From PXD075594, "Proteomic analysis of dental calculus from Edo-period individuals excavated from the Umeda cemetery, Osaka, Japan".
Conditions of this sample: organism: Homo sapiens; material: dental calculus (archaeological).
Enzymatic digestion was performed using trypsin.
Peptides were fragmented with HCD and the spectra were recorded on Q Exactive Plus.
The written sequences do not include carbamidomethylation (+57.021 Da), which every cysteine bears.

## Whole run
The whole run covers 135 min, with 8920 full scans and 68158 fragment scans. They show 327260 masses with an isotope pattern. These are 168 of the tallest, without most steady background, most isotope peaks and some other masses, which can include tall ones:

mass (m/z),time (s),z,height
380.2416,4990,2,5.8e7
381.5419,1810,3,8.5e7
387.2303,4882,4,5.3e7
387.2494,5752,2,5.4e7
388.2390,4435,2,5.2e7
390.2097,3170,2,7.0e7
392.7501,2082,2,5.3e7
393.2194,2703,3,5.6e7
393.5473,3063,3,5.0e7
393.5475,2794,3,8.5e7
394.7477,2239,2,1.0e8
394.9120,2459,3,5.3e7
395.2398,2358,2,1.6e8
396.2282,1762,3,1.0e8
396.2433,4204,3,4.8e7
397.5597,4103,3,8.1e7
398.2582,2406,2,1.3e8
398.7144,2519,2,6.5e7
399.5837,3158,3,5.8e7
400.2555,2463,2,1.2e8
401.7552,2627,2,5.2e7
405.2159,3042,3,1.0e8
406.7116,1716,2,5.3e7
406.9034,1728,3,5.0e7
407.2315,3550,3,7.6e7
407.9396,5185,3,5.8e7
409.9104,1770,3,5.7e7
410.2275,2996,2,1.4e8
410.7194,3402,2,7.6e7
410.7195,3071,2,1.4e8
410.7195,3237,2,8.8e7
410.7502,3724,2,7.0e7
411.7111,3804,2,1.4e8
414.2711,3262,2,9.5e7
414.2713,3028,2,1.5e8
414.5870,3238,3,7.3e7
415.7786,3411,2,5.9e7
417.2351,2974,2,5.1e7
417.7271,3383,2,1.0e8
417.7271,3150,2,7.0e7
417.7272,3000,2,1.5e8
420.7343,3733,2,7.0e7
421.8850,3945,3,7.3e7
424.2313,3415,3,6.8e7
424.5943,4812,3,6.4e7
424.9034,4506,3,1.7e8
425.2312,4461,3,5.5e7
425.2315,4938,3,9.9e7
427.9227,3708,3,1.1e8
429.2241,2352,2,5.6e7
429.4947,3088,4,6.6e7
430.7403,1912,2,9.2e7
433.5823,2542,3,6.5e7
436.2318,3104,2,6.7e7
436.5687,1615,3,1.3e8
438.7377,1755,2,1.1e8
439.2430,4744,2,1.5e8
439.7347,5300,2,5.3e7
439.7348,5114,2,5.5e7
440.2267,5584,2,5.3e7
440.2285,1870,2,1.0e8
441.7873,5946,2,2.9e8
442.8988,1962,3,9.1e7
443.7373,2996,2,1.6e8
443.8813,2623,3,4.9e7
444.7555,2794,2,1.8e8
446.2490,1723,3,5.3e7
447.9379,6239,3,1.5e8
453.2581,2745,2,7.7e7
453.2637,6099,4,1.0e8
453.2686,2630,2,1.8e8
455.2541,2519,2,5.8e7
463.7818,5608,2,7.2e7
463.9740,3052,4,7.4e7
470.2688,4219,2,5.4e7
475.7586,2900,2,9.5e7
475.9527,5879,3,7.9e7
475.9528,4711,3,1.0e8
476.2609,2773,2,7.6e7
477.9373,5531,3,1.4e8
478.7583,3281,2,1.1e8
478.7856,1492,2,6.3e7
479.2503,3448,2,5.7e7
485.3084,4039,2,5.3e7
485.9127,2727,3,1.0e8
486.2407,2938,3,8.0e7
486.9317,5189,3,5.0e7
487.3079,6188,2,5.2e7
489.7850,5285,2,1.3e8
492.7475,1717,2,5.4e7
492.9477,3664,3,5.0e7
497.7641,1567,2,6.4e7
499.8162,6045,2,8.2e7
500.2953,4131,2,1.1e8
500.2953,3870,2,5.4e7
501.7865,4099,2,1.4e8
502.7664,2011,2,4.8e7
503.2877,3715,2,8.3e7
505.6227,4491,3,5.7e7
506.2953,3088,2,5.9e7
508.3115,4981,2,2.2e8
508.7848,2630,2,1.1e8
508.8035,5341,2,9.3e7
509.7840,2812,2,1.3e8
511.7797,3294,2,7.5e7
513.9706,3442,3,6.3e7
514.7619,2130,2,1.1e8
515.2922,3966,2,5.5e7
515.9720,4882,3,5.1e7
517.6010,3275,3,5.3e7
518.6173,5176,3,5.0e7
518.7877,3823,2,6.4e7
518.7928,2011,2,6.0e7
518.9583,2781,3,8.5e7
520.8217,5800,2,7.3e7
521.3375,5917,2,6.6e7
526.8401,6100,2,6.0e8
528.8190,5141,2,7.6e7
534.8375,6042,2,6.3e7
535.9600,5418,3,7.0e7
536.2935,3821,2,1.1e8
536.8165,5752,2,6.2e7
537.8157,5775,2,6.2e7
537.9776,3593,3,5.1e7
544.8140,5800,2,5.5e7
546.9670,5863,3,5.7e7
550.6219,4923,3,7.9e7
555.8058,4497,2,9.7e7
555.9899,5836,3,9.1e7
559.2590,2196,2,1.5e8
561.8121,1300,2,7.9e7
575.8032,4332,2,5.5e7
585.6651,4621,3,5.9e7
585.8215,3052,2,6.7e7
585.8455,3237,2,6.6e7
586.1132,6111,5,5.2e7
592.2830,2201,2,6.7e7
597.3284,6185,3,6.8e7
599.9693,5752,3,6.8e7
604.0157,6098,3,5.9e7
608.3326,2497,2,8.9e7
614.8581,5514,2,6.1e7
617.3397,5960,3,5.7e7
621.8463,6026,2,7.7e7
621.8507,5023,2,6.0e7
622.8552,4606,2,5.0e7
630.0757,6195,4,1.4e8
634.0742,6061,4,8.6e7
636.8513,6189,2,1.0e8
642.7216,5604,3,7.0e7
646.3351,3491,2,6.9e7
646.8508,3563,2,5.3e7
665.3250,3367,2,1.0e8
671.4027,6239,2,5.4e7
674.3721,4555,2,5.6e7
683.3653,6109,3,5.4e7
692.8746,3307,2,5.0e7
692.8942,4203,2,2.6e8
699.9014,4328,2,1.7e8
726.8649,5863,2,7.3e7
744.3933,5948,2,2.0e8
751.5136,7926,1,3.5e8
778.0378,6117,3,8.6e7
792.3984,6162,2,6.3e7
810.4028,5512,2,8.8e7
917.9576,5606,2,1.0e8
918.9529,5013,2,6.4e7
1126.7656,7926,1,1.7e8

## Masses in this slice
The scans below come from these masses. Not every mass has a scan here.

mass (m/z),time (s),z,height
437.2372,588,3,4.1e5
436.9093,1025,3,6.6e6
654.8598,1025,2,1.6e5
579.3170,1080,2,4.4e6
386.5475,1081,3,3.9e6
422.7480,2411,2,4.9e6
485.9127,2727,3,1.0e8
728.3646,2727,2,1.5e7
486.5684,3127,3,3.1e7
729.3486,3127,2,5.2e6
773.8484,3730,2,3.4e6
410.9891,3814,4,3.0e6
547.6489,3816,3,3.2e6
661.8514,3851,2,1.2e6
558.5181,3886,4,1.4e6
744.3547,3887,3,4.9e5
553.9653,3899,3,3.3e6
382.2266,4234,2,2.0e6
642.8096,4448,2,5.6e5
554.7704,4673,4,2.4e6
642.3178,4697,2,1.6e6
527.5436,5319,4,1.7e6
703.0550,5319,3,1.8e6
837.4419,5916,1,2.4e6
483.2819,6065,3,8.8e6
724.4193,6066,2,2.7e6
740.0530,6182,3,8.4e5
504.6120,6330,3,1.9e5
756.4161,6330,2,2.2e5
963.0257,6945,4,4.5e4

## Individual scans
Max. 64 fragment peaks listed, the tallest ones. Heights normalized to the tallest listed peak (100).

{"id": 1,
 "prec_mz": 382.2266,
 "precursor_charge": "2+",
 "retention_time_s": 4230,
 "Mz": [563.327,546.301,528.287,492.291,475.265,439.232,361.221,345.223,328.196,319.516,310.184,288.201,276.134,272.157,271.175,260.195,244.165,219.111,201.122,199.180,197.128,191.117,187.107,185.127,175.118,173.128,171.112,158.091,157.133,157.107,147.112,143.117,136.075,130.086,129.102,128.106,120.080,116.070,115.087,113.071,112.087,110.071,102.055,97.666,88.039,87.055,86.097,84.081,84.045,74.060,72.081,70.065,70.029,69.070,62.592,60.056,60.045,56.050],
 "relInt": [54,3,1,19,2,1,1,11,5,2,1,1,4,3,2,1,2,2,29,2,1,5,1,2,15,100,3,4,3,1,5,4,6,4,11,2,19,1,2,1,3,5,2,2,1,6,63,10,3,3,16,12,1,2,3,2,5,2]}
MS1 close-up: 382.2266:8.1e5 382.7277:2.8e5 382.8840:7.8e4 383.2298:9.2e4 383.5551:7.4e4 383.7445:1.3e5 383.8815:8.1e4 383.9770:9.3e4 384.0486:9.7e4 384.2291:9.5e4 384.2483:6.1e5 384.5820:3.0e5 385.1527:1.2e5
Match: SLAFGLR (confidence 95%)
Interpreted peaks: 60.045 = a1, 86.097 = L/I immonium, 112.087 = R-NH3 immonium, 120.080 = F immonium, 143.117 = internal GL-CO, 157.107 = y1-H2O, 157.133 = internal LA-CO, 158.091 = y1-NH3, 171.112 = internal GL, 173.128 = a2, 175.118 = y1, 185.127 = internal LA, 191.117 = internal AF-CO, 201.122 = b2, 219.111 = internal AF, 244.165 = a3, 271.175 = y2-NH3, 272.157 = b3, 276.134 = internal AFG, 288.201 = y2, 328.196 = y3-NH3, 345.223 = y3, 475.265 = y4-NH3, 492.291 = y4, 546.301 = y5-NH3, 563.327 = y5

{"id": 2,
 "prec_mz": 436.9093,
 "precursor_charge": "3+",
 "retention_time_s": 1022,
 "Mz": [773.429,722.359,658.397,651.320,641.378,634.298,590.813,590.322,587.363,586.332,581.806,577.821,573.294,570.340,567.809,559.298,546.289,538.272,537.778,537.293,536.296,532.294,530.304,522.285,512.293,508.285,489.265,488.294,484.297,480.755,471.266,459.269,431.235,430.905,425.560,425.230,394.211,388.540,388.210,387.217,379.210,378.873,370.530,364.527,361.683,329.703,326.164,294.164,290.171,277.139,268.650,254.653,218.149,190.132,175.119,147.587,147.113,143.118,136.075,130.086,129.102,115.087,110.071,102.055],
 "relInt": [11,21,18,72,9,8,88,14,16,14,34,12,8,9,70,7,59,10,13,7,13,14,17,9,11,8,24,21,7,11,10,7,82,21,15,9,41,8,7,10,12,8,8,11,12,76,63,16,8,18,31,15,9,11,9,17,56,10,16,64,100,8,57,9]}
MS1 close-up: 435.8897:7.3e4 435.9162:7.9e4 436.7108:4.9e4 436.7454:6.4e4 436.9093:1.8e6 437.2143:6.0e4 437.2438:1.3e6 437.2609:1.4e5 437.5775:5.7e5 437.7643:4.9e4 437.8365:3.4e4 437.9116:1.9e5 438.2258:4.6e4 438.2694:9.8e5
Match: HRIEDAVRNAK (confidence 99%)
Interpreted peaks: 102.055 = E immonium, 110.071 = H immonium, 129.102 = y1-H2O, 130.086 = y1-NH3, 147.113 = y1, 147.587 = b2^2+, 218.149 = y2, 268.650 = b4^2+, 277.139 = b2-NH3, 294.164 = b2, 326.164 = b5^2+, 329.703 = y6^2+, 361.683 = b6^2+, 387.217 = y7^2+, 430.905 = precursor-H2O^3+, 431.235 = precursor-NH3^3+, 471.266 = y4-NH3, 480.755 = b8-NH3^2+, 488.294 = y4, 489.265 = b8^2+, 508.285 = y9^2+, 536.296 = b4, 537.778 = b9-NH3^2+, 546.289 = b9^2+, 570.340 = y5-NH3, 573.294 = b10-NH3^2+, 577.821 = y10-NH3^2+, 581.806 = b10^2+, 586.332 = y10^2+, 587.363 = y5, 634.298 = b5-NH3, 641.378 = y6-NH3, 651.320 = b5, 658.397 = y6, 722.359 = b6, 773.429 = y7

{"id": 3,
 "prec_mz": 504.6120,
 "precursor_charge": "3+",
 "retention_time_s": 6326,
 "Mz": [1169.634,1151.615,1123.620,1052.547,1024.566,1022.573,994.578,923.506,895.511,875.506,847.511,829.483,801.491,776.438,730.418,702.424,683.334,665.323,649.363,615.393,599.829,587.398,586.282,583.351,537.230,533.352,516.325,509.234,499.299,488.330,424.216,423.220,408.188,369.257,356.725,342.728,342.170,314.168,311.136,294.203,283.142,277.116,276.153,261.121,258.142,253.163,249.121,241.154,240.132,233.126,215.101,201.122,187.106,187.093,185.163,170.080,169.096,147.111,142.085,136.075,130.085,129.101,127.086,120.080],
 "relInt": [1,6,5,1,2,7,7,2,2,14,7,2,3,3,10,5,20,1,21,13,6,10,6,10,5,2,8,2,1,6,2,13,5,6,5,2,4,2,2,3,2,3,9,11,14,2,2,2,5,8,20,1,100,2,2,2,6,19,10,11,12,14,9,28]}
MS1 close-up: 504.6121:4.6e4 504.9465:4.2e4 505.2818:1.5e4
Match: DVVIRFVPYFEK (confidence 99%)
Interpreted peaks: 120.080 = F immonium, 129.101 = y1-H2O, 130.085 = y1-NH3, 136.075 = Y immonium, 147.111 = y1, 187.106 = a2, 215.101 = b2, 233.126 = internal PY-CO, 249.121 = internal FE-CO, 258.142 = y2-H2O, 261.121 = internal PY, 276.153 = y2, 277.116 = internal FE, 283.142 = internal YF-CO, 311.136 = internal YF, 314.168 = b3, 342.170 = y5^2+, 369.257 = internal VIR, 408.188 = internal PYF, 423.220 = y3, 516.325 = internal VIRF, 537.230 = internal PYFE, 583.351 = b5, 586.282 = y4, 599.829 = y9^2+, 649.363 = y10^2+, 665.323 = y5-H2O, 683.334 = y5, 702.424 = a6, 730.418 = b6, 801.491 = a7, 829.483 = b7

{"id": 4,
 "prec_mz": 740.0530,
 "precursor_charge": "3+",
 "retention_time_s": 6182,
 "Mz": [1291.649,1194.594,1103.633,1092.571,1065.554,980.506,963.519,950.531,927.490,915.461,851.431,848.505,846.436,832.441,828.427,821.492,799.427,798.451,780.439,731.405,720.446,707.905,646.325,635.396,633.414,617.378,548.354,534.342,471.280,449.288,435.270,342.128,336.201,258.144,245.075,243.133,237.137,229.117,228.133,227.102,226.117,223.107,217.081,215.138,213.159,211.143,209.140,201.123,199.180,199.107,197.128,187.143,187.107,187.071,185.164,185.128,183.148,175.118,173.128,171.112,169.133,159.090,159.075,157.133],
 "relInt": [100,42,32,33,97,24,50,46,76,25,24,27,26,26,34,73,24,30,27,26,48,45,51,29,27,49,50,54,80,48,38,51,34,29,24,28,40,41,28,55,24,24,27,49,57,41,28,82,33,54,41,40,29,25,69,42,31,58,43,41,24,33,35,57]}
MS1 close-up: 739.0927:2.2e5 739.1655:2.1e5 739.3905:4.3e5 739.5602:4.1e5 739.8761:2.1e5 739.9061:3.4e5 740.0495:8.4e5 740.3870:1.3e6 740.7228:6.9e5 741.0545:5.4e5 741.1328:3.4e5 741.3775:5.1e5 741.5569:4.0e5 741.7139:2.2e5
Match: HVVLVSYEPEDETSVVFLR (confidence 99%)
Interpreted peaks: 175.118 = y1, 209.140 = a2, 237.137 = b2, 336.201 = b3, 342.128 = internal PED, 435.270 = y3, 449.288 = b4, 534.342 = y4, 548.354 = b5, 617.378 = b6-H2O, 633.414 = y5, 635.396 = b6, 646.325 = y11^2+, 720.446 = y6, 780.439 = b7-H2O, 798.451 = b7, 821.492 = y7, 927.490 = b8, 950.531 = y8, 1065.554 = y9, 1194.594 = y10, 1291.649 = y11

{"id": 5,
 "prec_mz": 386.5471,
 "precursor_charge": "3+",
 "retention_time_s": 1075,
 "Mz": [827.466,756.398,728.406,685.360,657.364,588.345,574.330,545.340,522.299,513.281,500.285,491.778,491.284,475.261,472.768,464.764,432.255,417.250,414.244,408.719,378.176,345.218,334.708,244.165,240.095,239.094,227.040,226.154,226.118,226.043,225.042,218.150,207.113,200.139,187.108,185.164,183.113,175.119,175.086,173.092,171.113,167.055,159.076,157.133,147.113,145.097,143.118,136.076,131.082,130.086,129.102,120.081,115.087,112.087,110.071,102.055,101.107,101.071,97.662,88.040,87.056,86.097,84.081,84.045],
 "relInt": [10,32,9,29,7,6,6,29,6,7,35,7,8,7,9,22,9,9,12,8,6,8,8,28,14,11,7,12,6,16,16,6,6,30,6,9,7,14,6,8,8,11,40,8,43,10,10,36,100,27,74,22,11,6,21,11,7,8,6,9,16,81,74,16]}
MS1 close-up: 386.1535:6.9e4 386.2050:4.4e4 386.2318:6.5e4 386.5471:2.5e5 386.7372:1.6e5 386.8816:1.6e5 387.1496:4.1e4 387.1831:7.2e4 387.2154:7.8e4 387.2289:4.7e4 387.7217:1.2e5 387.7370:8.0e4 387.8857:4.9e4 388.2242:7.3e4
Match: SAATAVRGEAPK (confidence 99%)
Interpreted peaks: 84.045 = E-H2O immonium, 84.081 = K-NH3 immonium, 101.107 = K immonium, 102.055 = E immonium, 112.087 = R-NH3 immonium, 129.102 = y1-H2O, 130.086 = y1-NH3, 131.082 = a2, 147.113 = y1, 159.076 = b2, 226.154 = y2-H2O, 244.165 = y2, 414.244 = y8^2+, 464.764 = y9^2+, 491.284 = y10-H2O^2+, 491.778 = y10-NH3^2+, 500.285 = y10^2+, 657.364 = b7, 827.466 = y8

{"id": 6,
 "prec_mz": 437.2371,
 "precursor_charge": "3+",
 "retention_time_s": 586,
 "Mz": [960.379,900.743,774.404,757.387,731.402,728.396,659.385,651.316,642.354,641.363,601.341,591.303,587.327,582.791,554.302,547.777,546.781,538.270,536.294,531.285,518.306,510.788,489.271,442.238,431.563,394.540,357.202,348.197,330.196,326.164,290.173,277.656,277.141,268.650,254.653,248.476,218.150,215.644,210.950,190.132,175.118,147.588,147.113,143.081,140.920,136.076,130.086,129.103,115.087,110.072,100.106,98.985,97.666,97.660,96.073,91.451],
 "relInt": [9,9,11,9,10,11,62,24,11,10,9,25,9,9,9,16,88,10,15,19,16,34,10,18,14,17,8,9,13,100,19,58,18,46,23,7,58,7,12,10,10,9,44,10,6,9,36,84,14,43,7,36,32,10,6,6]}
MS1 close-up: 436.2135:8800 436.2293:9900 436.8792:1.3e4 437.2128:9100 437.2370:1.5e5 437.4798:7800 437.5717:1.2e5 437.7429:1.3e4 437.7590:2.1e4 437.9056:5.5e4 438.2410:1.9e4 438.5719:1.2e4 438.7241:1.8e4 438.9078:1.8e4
Relative to scan 2, the neutral mass is about 0.98 Da heavier. Shared peaks include scan 2's b2^2+, b4, b4^2+, b5, b5^2+, y1 and y2. Moved by the same mass, divided by the ion's charge: that scan's b9^2+ to 546.781, y6 to 659.385, y6^2+ to 330.196, y7 to 774.404.
Match: HRIEDAVRN(deam)AK (confidence 99%)
Interpreted peaks: 110.072 = H immonium, 129.103 = y1-H2O, 130.086 = y1-NH3, 147.113 = y1, 147.588 = b2^2+, 218.150 = y2, 268.650 = b4^2+, 277.141 = b2-NH3, 326.164 = b5^2+, 330.196 = y6^2+, 431.563 = precursor-NH3^3+, 442.238 = internal DAVR, 536.294 = b4, 538.270 = b9-NH3^2+, 546.781 = b9^2+, 642.354 = y6-NH3, 651.316 = b5, 659.385 = y6, 757.387 = y7-NH3, 774.404 = y7

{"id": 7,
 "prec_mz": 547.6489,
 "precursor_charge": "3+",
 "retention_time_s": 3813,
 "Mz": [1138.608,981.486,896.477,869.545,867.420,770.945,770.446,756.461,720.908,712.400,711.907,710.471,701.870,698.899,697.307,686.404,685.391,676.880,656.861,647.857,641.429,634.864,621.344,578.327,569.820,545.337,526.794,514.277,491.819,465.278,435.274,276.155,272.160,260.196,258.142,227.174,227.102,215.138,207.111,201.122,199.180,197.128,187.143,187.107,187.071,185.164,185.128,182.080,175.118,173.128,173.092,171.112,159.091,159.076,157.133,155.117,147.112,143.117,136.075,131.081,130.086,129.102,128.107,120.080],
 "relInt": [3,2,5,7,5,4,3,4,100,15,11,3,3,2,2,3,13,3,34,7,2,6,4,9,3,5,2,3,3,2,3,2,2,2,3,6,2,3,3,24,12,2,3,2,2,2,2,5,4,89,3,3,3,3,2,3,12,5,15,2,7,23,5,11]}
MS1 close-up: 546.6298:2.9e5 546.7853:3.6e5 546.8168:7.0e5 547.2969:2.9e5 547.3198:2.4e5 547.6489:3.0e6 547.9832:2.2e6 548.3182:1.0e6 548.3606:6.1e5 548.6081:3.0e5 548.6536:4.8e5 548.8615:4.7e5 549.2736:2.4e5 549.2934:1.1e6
Match: TVATLPERLDRIEK (confidence 99%)
Interpreted peaks: 129.102 = y1-H2O, 130.086 = y1-NH3, 143.117 = internal VA-CO, 147.112 = y1, 171.112 = internal VA, 173.092 = internal AT, 173.128 = a2, 187.143 = internal TL-CO, 197.128 = internal TL-H2O, 201.122 = b2, 215.138 = internal TL, 227.102 = internal PE, 258.142 = y2-H2O, 272.160 = b3, 276.155 = y2, 465.278 = y7^2+, 545.337 = y4, 569.820 = y9-NH3^2+, 578.327 = y9^2+, 634.864 = y10^2+, 676.880 = y11-NH3^2+, 685.391 = y11^2+, 711.907 = y12-H2O^2+, 720.908 = y12^2+, 770.446 = y13^2+, 770.945 = y13^2+ isotope, 1138.608 = y9-NH3

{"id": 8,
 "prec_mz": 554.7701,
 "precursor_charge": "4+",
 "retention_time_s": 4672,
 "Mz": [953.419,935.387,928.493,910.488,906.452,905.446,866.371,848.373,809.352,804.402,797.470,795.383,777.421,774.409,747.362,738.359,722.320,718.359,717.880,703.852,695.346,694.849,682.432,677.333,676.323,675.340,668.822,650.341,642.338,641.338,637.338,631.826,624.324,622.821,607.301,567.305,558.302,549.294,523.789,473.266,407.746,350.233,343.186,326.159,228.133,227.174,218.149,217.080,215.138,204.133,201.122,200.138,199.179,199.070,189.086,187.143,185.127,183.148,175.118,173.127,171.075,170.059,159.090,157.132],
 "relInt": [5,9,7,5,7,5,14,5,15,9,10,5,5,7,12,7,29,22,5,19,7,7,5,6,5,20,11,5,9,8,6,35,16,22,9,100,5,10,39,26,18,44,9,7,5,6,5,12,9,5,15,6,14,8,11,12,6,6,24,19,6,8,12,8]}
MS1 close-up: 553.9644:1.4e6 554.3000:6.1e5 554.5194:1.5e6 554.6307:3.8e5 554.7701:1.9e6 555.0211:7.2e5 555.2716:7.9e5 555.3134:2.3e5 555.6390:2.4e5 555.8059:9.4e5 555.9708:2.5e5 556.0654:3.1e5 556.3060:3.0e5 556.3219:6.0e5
Match: WRYTN(deam)SGSESTMDAIRIAR with an M+1 precursor (confidence 90%)
Interpreted peaks: 157.132 = internal AI-CO, 159.090 = W immonium, 171.075 = internal ST-H2O, 175.118 = y1, 185.127 = internal AI, 189.086 = internal ST, 199.070 = internal TN(deam)-H2O, 217.080 = internal TN(deam), 326.159 = b2-NH3, 343.186 = b2, 350.233 = y6^2+, 407.746 = y7^2+, 473.266 = y8^2+, 523.789 = y9^2+, 558.302 = y10-H2O^2+, 567.305 = y10^2+, 607.301 = b4, 622.821 = y11-H2O^2+, 631.826 = y11^2+, 675.340 = y12^2+, 682.432 = y6-NH3, 694.849 = y13-H2O^2+, 695.346 = y13-NH3^2+, 703.852 = y13^2+, 722.320 = b5, 738.359 = y14-H2O^2+, 747.362 = y14^2+, 809.352 = b6, 866.371 = b7, 928.493 = y8-NH3, 935.387 = b8-H2O

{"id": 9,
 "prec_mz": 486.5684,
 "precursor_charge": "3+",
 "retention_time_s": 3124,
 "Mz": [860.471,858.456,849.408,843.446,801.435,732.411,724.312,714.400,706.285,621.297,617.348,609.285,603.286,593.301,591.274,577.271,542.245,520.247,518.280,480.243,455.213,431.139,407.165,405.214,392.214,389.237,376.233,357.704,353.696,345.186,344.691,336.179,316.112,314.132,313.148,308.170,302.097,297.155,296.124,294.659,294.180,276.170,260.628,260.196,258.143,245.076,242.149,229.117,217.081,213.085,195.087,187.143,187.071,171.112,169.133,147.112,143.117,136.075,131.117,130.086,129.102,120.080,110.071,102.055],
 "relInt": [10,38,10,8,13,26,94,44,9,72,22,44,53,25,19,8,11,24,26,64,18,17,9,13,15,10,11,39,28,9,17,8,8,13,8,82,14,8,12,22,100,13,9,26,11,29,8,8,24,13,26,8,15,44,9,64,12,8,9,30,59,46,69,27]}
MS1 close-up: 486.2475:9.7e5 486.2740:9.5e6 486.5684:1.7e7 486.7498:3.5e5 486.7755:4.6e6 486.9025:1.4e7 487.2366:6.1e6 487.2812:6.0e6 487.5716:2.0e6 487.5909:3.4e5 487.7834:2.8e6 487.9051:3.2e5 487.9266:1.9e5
Match: LGHPDTLN(deam)Q(deam)GEFK (confidence 99%)
Interpreted peaks: 102.055 = E immonium, 110.071 = H immonium, 120.080 = F immonium, 129.102 = y1-H2O, 130.086 = y1-NH3, 143.117 = a2, 147.112 = y1, 171.112 = b2, 187.071 = internal Q(deam)G, 195.087 = internal GH, 213.085 = internal PD, 217.081 = internal DT, 229.117 = internal LN(deam), 245.076 = internal N(deam)Q(deam), 260.628 = b5^2+, 276.170 = y2-H2O, 294.180 = y2, 296.124 = internal PDT-H2O, 302.097 = internal N(deam)Q(deam)G, 308.170 = b3, 314.132 = internal PDT, 316.112 = internal Q(deam)GE, 405.214 = y3-H2O, 407.165 = internal GHPD, 431.139 = internal N(deam)Q(deam)GE, 480.243 = y4, 520.247 = b5, 542.245 = internal PDTLN(deam), 591.274 = y5-H2O, 593.301 = a6, 603.286 = b6-H2O, 609.285 = y5, 621.297 = b6, 724.312 = y6, 849.408 = b8

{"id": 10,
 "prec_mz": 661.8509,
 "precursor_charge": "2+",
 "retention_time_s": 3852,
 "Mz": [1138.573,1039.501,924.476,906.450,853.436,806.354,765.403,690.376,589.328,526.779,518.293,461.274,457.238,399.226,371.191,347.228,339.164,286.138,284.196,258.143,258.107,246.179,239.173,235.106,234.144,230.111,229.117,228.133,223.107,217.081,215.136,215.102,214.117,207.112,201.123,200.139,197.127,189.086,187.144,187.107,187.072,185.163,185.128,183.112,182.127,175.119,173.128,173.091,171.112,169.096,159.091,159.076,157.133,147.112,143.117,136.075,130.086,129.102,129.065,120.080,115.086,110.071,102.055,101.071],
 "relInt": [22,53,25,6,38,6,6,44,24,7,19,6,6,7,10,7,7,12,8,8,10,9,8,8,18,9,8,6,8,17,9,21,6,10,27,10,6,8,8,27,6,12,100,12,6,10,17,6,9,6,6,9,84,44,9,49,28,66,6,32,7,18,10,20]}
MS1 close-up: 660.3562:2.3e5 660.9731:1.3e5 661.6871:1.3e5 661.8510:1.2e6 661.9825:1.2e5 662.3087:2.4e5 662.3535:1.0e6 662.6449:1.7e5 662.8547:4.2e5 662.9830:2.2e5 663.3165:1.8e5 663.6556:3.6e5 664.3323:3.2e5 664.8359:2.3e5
Match: ALVDAYTAGNISK (confidence 99%)
Interpreted peaks: 101.071 = internal AG-CO, 129.065 = internal AG, 129.102 = y1-H2O, 130.086 = y1-NH3, 136.075 = Y immonium, 147.112 = y1, 157.133 = a2, 159.076 = internal DA-CO, 173.091 = internal TA, 173.128 = internal IS-CO, 183.112 = internal IS-H2O, 185.128 = b2, 187.072 = internal DA, 187.107 = internal VD-CO, 200.139 = internal NI-CO, 201.123 = internal IS, 207.112 = internal AY-CO, 215.102 = internal VD, 228.133 = internal NI, 230.111 = internal TAG, 234.144 = y2, 235.106 = internal AY, 284.196 = b3, 286.138 = internal VDA, 347.228 = y3, 399.226 = b4, 461.274 = y4, 518.293 = y5, 589.328 = y6, 690.376 = y7, 853.436 = y8, 924.476 = y9, 1039.501 = y10, 1138.573 = y11

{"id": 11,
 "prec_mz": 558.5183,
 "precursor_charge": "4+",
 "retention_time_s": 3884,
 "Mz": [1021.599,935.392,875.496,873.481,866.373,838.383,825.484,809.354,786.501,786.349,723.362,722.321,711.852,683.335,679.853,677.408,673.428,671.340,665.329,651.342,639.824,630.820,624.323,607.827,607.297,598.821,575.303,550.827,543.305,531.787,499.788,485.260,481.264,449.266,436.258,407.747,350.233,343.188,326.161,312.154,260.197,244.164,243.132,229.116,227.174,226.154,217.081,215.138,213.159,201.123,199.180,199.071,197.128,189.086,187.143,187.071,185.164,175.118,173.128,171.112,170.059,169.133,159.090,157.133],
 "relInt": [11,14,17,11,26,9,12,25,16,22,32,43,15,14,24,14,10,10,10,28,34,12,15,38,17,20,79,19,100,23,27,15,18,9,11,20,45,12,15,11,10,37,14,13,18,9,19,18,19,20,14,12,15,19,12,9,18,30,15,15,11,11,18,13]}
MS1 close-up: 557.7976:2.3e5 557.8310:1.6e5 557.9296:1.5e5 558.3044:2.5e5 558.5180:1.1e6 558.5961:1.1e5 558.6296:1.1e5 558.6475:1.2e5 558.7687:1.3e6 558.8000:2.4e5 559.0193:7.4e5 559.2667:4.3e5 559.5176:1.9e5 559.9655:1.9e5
Match: WRYTN(deam)SGSESTM(ox)DAIRIAR (confidence 98%)
Interpreted peaks: 159.090 = W immonium, 175.118 = y1, 326.161 = b2-NH3, 343.188 = b2, 350.233 = y6^2+, 407.747 = y7^2+, 449.266 = y8-CH4SO^2+, 481.264 = y8^2+, 499.788 = y9-CH4SO^2+, 531.787 = y9^2+, 543.305 = y10-CH4SO^2+, 575.303 = y10^2+, 607.297 = b4, 607.827 = y11-CH4SO^2+, 630.820 = y11-H2O^2+, 639.824 = y11^2+, 651.342 = y12-CH4SO^2+, 679.853 = y13-CH4SO^2+, 683.335 = y12^2+, 711.852 = y13^2+, 722.321 = b5, 809.354 = b6, 838.383 = a7, 866.373 = b7, 935.392 = b8-H2O

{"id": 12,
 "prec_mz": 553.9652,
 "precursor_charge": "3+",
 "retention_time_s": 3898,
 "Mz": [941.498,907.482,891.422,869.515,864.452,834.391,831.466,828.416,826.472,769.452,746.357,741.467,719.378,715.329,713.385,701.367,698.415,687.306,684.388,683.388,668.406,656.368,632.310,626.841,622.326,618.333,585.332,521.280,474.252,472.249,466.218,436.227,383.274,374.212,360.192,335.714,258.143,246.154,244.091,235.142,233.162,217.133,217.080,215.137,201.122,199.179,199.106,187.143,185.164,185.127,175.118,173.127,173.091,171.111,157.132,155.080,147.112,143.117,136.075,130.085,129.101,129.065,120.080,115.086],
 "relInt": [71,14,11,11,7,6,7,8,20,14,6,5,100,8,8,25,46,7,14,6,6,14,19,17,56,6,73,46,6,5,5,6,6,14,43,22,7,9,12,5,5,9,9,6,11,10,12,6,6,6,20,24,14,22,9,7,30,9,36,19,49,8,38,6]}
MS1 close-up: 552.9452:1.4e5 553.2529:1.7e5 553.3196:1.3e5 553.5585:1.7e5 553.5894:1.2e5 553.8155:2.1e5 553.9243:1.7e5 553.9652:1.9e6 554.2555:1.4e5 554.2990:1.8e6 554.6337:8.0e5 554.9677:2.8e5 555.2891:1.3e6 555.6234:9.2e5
Match: LLRSDIAGDPTFQAR (confidence 99%)
Interpreted peaks: 120.080 = F immonium, 129.065 = internal AG, 157.132 = internal IA-CO, 171.111 = internal PT-CO, 175.118 = y1, 185.127 = internal IA, 199.106 = internal PT, 199.179 = a2, 244.091 = internal AGD, 246.154 = y2, 360.192 = y6^2+, 374.212 = y3, 383.274 = b3, 472.249 = internal LRSD, 521.280 = y4, 585.332 = b5, 622.326 = y5, 698.415 = b6, 701.367 = y6-H2O, 719.378 = y6, 769.452 = b7, 826.472 = b8, 891.422 = y8, 941.498 = b9

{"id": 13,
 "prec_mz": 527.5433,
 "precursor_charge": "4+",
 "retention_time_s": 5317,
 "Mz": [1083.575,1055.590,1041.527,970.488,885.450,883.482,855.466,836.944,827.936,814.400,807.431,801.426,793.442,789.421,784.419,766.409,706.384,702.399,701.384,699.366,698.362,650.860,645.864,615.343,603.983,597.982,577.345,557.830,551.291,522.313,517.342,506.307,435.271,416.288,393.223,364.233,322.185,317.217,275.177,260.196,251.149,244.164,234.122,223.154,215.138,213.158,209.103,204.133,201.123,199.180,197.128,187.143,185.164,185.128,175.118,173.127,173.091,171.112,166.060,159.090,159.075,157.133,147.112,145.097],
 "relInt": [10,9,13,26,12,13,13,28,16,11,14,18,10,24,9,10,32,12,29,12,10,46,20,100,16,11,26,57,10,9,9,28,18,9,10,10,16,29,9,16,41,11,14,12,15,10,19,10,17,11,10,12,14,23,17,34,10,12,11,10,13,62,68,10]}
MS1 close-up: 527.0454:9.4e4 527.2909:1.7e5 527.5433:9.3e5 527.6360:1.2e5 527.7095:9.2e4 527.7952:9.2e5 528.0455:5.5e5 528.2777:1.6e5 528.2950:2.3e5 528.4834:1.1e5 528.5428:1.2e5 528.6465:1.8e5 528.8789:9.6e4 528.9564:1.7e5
Match: ALLHAAETADAVREAATVGIK (confidence 99%)
Interpreted peaks: 145.097 = internal TA-CO, 147.112 = y1, 157.133 = a2, 171.112 = internal AV, 173.091 = internal TA, 173.127 = internal TV-CO, 185.128 = b2, 201.123 = internal TV, 209.103 = internal HA, 223.154 = internal LH-CO, 251.149 = internal LH, 260.196 = y2, 317.217 = y3, 322.185 = internal LHA, 364.233 = internal LLH, 393.223 = internal LHAA, 416.288 = y4, 435.271 = b4, 506.307 = b5, 522.313 = y10^2+, 557.830 = y11^2+, 577.345 = b6, 603.983 = y18^3+, 615.343 = y12^2+, 650.860 = y13^2+, 701.384 = y14^2+, 706.384 = b7, 789.421 = b8-H2O, 801.426 = y16^2+, 807.431 = b8, 827.936 = y17-H2O^2+, 836.944 = y17^2+

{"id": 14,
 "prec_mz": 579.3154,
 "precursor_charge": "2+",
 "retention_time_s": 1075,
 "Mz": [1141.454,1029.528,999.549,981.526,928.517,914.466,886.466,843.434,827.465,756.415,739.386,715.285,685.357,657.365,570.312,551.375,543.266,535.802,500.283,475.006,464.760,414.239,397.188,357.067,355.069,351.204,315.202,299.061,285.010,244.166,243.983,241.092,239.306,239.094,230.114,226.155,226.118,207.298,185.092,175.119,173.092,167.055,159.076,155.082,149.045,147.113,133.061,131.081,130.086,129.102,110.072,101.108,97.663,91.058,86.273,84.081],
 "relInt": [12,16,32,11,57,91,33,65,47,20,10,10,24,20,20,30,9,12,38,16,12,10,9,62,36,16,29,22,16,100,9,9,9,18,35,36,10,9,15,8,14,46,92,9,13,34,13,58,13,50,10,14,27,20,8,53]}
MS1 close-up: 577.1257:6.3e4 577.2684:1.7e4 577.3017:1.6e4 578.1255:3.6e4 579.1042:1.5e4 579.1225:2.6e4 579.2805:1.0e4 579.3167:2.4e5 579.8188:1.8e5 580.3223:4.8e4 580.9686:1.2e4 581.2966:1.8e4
The same neutral mass as scan 5, in a different charge state and at about the same time. The peaks in common include that scan's b2, b7, y1, y2, y8, y8^2+, y9^2+ and y10^2+.
Match: SAATAVRGEAPK (confidence 99%)
Interpreted peaks: 84.081 = K-NH3 immonium, 101.108 = K immonium, 129.102 = y1-H2O, 130.086 = y1-NH3, 131.081 = a2, 147.113 = y1, 155.082 = internal AT-H2O, 159.076 = b2, 173.092 = internal AT, 226.155 = y2-H2O, 230.114 = b3, 244.166 = y2, 315.202 = y3, 414.239 = y8^2+, 464.760 = y9^2+, 500.283 = y10^2+, 535.802 = y11^2+, 570.312 = precursor-H2O^2+, 657.365 = b7, 827.465 = y8, 843.434 = b9, 914.466 = b10, 928.517 = y9, 999.549 = y10

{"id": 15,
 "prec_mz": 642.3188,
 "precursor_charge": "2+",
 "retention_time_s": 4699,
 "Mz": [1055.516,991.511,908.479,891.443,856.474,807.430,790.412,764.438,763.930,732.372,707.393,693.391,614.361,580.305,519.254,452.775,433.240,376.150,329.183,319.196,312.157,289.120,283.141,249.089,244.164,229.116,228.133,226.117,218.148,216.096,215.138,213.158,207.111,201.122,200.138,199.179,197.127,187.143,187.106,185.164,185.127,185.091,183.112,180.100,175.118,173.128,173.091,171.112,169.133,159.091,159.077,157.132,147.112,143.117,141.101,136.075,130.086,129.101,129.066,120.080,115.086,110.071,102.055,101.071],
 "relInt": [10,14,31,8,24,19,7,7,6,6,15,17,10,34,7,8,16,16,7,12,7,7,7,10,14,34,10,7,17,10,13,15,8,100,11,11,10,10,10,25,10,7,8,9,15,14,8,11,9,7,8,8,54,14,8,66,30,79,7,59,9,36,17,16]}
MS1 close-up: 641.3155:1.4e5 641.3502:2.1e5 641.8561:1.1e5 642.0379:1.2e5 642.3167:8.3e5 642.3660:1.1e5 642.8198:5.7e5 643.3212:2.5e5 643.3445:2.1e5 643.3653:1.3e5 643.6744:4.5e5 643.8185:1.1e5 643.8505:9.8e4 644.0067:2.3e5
Match: DIM(ox)TNIFNTAK (confidence 99%)
Interpreted peaks: 120.080 = F immonium, 129.101 = y1-H2O, 130.086 = y1-NH3, 147.112 = y1, 173.091 = internal TA, 200.138 = y2-H2O, 201.122 = a2, 216.096 = internal TN, 218.148 = y2, 228.133 = internal NI, 229.116 = b2, 249.089 = internal M(ox)T, 319.196 = y3, 329.183 = internal TNI, 376.150 = b3, 433.240 = y4, 519.254 = y9-H2O^2+, 580.305 = y5, 693.391 = y6, 790.412 = y7-NH3, 807.430 = y7, 891.443 = y8-NH3, 908.479 = y8, 991.511 = y9-CH4SO, 1055.516 = y9

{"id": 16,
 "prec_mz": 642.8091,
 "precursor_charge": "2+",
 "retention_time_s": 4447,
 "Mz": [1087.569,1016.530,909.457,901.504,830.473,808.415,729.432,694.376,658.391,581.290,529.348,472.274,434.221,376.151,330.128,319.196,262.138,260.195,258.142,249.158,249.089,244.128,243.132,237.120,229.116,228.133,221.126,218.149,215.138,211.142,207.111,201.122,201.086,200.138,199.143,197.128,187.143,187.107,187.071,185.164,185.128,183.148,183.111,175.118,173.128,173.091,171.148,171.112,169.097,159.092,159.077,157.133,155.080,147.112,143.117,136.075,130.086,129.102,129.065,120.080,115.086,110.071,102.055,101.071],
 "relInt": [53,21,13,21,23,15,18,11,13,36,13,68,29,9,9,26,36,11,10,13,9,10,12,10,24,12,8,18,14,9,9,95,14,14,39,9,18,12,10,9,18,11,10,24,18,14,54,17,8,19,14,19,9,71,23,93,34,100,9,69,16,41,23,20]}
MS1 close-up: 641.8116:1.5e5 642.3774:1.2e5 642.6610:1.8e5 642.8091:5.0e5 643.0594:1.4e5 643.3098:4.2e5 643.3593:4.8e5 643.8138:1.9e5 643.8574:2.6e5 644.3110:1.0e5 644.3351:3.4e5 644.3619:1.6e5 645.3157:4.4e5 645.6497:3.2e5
Against scan 15, the neutral mass is about 0.98 Da heavier. Recurring here: that scan's b2, b3, y1, y2 and y3. Shifted by that mass: scan 15's y4 to 434.221, y5 to 581.290, y6 to 694.376, y7 to 808.415, y8 to 909.457.
Match: DIM(ox)TNIFN(deam)TAK (confidence 99%)
Interpreted peaks: 120.080 = F immonium, 129.102 = y1-H2O, 130.086 = y1-NH3, 147.112 = y1, 200.138 = y2-H2O, 201.122 = a2, 218.149 = y2, 229.116 = b2, 319.196 = y3, 376.151 = b3, 434.221 = y4, 581.290 = y5, 694.376 = y6, 808.415 = y7, 909.457 = y8

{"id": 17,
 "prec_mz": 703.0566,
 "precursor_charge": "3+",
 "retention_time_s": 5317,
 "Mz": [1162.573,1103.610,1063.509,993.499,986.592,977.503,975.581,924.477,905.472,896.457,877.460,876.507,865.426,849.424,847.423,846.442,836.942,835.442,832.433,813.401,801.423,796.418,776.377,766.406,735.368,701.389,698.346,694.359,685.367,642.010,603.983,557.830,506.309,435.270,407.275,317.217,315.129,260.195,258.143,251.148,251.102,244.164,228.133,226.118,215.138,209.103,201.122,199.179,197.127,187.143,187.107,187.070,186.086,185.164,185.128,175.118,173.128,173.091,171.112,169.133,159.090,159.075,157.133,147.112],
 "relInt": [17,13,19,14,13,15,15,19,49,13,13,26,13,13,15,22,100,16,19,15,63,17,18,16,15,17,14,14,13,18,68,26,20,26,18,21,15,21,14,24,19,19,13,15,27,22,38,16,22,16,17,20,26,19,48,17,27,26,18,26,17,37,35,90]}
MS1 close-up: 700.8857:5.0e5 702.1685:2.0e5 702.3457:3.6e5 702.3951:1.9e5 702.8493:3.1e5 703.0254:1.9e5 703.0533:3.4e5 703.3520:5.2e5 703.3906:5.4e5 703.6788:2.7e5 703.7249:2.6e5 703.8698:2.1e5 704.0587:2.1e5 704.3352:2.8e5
Same neutral mass as scan 13, at another charge and at about the same time. Shared peaks include scan 13's y1, y2, y3, y11^2+, y14^2+, y16^2+, y17^2+ and y18^3+.
Match: ALLHAAETADAVREAATVGIK (confidence 99%)
Interpreted peaks: 147.112 = y1, 157.133 = a2, 185.128 = b2, 258.143 = internal TVG, 260.195 = y2, 317.217 = y3, 407.275 = a4, 435.270 = b4, 506.309 = b5, 557.830 = y11^2+, 603.983 = y18^3+, 701.389 = y14^2+, 801.423 = y16^2+, 836.942 = y17^2+, 846.442 = b17^2+, 896.457 = y18-H2O^2+, 905.472 = y18^2+, 924.477 = b19^2+, 993.499 = b10

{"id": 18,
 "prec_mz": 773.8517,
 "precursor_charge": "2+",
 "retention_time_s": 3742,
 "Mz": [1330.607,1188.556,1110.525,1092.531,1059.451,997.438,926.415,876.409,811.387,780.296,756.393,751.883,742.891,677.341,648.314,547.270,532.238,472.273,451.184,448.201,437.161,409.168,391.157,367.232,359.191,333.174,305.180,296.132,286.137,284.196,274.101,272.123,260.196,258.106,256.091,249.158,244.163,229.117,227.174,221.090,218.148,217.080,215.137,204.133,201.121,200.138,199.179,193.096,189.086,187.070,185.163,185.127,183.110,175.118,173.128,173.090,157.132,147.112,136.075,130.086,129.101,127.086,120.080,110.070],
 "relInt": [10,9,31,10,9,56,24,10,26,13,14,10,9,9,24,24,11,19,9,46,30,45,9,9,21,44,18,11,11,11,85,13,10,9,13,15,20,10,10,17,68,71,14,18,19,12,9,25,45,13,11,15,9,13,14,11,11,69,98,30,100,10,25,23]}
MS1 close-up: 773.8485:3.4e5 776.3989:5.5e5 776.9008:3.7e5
Match: SEGYIADYTVDDAK (confidence 99%)
Interpreted peaks: 129.101 = y1-H2O, 130.086 = y1-NH3, 136.075 = Y immonium, 147.112 = y1, 157.132 = internal IA-CO, 185.127 = internal IA, 187.070 = internal EG, 189.086 = a2, 193.096 = internal GY-CO, 200.138 = y2-H2O, 201.121 = y2-NH3, 217.080 = b2, 218.148 = y2, 221.090 = internal GY, 256.091 = b3-H2O, 274.101 = b3, 333.174 = y3, 409.168 = a4, 437.161 = b4, 448.201 = y4, 532.238 = b5-H2O, 547.270 = y5, 648.314 = y6, 811.387 = y7, 997.438 = y9, 1110.525 = y10, 1330.607 = y12

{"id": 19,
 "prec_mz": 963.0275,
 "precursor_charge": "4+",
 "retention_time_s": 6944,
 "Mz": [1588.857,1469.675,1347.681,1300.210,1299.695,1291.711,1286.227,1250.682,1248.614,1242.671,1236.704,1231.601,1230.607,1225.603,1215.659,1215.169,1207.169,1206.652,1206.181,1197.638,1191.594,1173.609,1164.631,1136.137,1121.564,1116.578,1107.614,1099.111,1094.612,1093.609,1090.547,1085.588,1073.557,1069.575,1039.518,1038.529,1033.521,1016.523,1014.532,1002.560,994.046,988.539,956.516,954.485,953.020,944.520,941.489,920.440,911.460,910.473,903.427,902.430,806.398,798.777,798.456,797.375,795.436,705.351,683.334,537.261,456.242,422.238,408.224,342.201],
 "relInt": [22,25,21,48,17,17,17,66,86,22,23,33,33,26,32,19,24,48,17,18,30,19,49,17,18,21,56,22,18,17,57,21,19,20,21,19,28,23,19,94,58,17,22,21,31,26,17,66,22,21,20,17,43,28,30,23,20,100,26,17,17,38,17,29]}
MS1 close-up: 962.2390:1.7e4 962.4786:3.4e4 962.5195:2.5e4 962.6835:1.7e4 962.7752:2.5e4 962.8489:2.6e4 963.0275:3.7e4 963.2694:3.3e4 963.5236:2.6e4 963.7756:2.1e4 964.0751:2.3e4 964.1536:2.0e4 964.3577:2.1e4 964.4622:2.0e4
Match: QIAAGIERVEATLPRLGEVPIGGTAVGTGLNTPADFGAK with an M+2 precursor (confidence 90%)
Interpreted peaks: 422.238 = y4, 537.261 = y5, 705.351 = y7, 806.398 = y8, 902.430 = y9-H2O, 903.427 = y9-NH3, 920.440 = y9, 944.520 = b18-NH3^2+, 953.020 = b18^2+, 994.046 = b19-NH3^2+, 1002.560 = b19^2+, 1033.521 = y10, 1090.547 = y11, 1099.111 = b21-NH3^2+, 1107.614 = b21^2+, 1136.137 = b22^2+, 1164.631 = b23^2+, 1191.594 = y12, 1206.181 = b24-H2O^2+, 1206.652 = b24-NH3^2+, 1215.169 = b24^2+, 1230.607 = y13-H2O, 1231.601 = y13-NH3, 1248.614 = y13, 1250.682 = b25^2+, 1291.711 = b26-NH3^2+, 1300.210 = b26^2+, 1347.681 = y14, 1588.857 = b15-NH3

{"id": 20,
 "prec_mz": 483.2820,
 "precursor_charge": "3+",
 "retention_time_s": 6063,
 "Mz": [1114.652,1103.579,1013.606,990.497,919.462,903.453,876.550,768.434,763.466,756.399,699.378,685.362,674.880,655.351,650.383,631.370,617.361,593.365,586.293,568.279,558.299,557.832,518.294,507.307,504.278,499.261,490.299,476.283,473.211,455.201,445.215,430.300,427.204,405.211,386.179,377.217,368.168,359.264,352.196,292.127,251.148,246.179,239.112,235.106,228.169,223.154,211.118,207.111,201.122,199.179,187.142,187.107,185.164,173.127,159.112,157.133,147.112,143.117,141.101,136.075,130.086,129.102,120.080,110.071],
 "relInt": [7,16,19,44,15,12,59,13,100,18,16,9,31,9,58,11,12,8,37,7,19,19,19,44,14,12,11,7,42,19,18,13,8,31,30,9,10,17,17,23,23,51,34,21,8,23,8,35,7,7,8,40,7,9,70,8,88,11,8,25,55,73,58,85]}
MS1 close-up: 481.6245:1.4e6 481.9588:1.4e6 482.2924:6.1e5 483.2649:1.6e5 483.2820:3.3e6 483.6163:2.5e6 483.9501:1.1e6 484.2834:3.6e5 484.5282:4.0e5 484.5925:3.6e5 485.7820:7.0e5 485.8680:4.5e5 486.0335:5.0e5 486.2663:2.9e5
Match: VSFTHIIGYALVK (confidence 99%)
Interpreted peaks: 110.071 = H immonium, 120.080 = F immonium, 129.102 = y1-H2O, 130.086 = y1-NH3, 136.075 = Y immonium, 147.112 = y1, 159.112 = a2, 187.107 = b2, 207.111 = internal SF-CO, 211.118 = internal TH-CO, 223.154 = internal HI-CO, 228.169 = y2-H2O, 235.106 = internal SF, 239.112 = internal TH, 246.179 = y2, 251.148 = internal HI, 292.127 = internal GYA, 352.196 = internal THI, 359.264 = y3, 368.168 = internal FTH-H2O, 386.179 = internal FTH, 405.211 = internal IGYA, 430.300 = y4, 473.211 = internal SFTH, 499.261 = internal FTHI, 507.307 = y9^2+, 557.832 = y10^2+, 593.365 = y5, 631.370 = y11^2+, 650.383 = y6, 674.880 = y12^2+, 685.362 = b6, 763.466 = y7, 876.550 = y8, 1013.606 = y9, 1114.652 = y10

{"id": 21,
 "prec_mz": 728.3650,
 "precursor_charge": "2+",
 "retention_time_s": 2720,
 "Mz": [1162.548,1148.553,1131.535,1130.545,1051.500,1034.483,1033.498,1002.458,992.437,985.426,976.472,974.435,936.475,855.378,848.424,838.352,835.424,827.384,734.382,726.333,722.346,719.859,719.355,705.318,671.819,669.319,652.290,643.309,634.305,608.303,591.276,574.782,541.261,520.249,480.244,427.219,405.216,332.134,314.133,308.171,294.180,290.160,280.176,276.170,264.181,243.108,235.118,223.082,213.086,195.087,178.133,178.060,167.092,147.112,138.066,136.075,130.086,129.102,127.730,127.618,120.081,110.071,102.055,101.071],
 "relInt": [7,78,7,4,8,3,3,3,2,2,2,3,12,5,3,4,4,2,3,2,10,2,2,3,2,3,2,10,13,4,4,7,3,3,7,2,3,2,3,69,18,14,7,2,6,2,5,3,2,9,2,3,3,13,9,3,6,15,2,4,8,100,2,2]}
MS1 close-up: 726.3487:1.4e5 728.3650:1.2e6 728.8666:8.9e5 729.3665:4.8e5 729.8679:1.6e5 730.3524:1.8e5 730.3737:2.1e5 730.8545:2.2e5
Compared with scan 9, this peptide measures about 1.97 Da lighter. Recurring here: scan 9's b3, b5, y1, y2 and y4. Shifted by that mass: scan 9's y6 to 722.346.
Match: LGHPDTLNQGEFK (confidence 99%)
Interpreted peaks: 101.071 = Q immonium, 102.055 = E immonium, 110.071 = H immonium, 120.081 = F immonium, 129.102 = y1-H2O, 130.086 = y1-NH3, 147.112 = y1, 167.092 = internal GH-CO, 195.087 = internal GH, 213.086 = internal PD, 235.118 = internal HP, 243.108 = internal NQ, 276.170 = y2-H2O, 280.176 = a3, 290.160 = b3-H2O, 294.180 = y2, 308.171 = b3, 314.133 = internal PDT, 405.216 = y3-H2O, 427.219 = internal PDTL, 480.244 = y4, 520.249 = b5, 541.261 = internal PDTLN, 574.782 = y10^2+, 591.276 = y5-NH3, 608.303 = y5, 634.305 = y11-H2O^2+, 643.309 = y11^2+, 669.319 = internal PDTLNQ, 671.819 = y12^2+, 705.318 = y6-NH3, 719.355 = precursor-H2O^2+, 719.859 = precursor-H2O^2+ isotope, 722.346 = y6, 734.382 = b7, 835.424 = y7, 848.424 = b8, 936.475 = y8, 976.472 = b9, 1033.498 = b10, 1034.483 = y9-NH3, 1051.500 = y9, 1130.545 = y10-H2O, 1131.535 = y10-NH3, 1148.553 = y10, 1162.548 = b11

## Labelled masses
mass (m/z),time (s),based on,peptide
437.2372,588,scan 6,HRIEDAVRN(deam)AK
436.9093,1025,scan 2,HRIEDAVRNAK
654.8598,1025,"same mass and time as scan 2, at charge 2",HRIEDAVRNAK
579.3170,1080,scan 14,SAATAVRGEAPK
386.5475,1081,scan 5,SAATAVRGEAPK
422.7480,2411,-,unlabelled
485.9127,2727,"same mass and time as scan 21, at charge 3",LGHPDTLNQGEFK
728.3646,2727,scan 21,LGHPDTLNQGEFK
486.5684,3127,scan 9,LGHPDTLN(deam)Q(deam)GEFK
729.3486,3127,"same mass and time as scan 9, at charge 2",LGHPDTLN(deam)Q(deam)GEFK
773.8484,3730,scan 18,SEGYIADYTVDDAK
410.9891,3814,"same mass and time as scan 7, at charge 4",TVATLPERLDRIEK
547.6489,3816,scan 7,TVATLPERLDRIEK
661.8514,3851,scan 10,ALVDAYTAGNISK
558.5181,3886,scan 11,WRYTN(deam)SGSESTM(ox)DAIRIAR
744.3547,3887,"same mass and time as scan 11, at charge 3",WRYTN(deam)SGSESTM(ox)DAIRIAR
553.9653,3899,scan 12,LLRSDIAGDPTFQAR
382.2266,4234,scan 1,SLAFGLR
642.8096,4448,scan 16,DIM(ox)TNIFN(deam)TAK
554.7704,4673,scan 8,WRYTN(deam)SGSESTMDAIRIAR with an M+1 precursor
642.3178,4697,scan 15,DIM(ox)TNIFNTAK
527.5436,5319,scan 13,ALLHAAETADAVREAATVGIK
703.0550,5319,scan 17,ALLHAAETADAVREAATVGIK
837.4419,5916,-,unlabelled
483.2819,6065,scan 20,VSFTHIIGYALVK
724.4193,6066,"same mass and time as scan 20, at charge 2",VSFTHIIGYALVK
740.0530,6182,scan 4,HVVLVSYEPEDETSVVFLR
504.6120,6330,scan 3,DVVIRFVPYFEK
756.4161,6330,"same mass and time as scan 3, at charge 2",DVVIRFVPYFEK
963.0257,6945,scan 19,QIAAGIERVEATLPRLGEVPIGGTAVGTGLNTPADFGAK with an M+2 precursor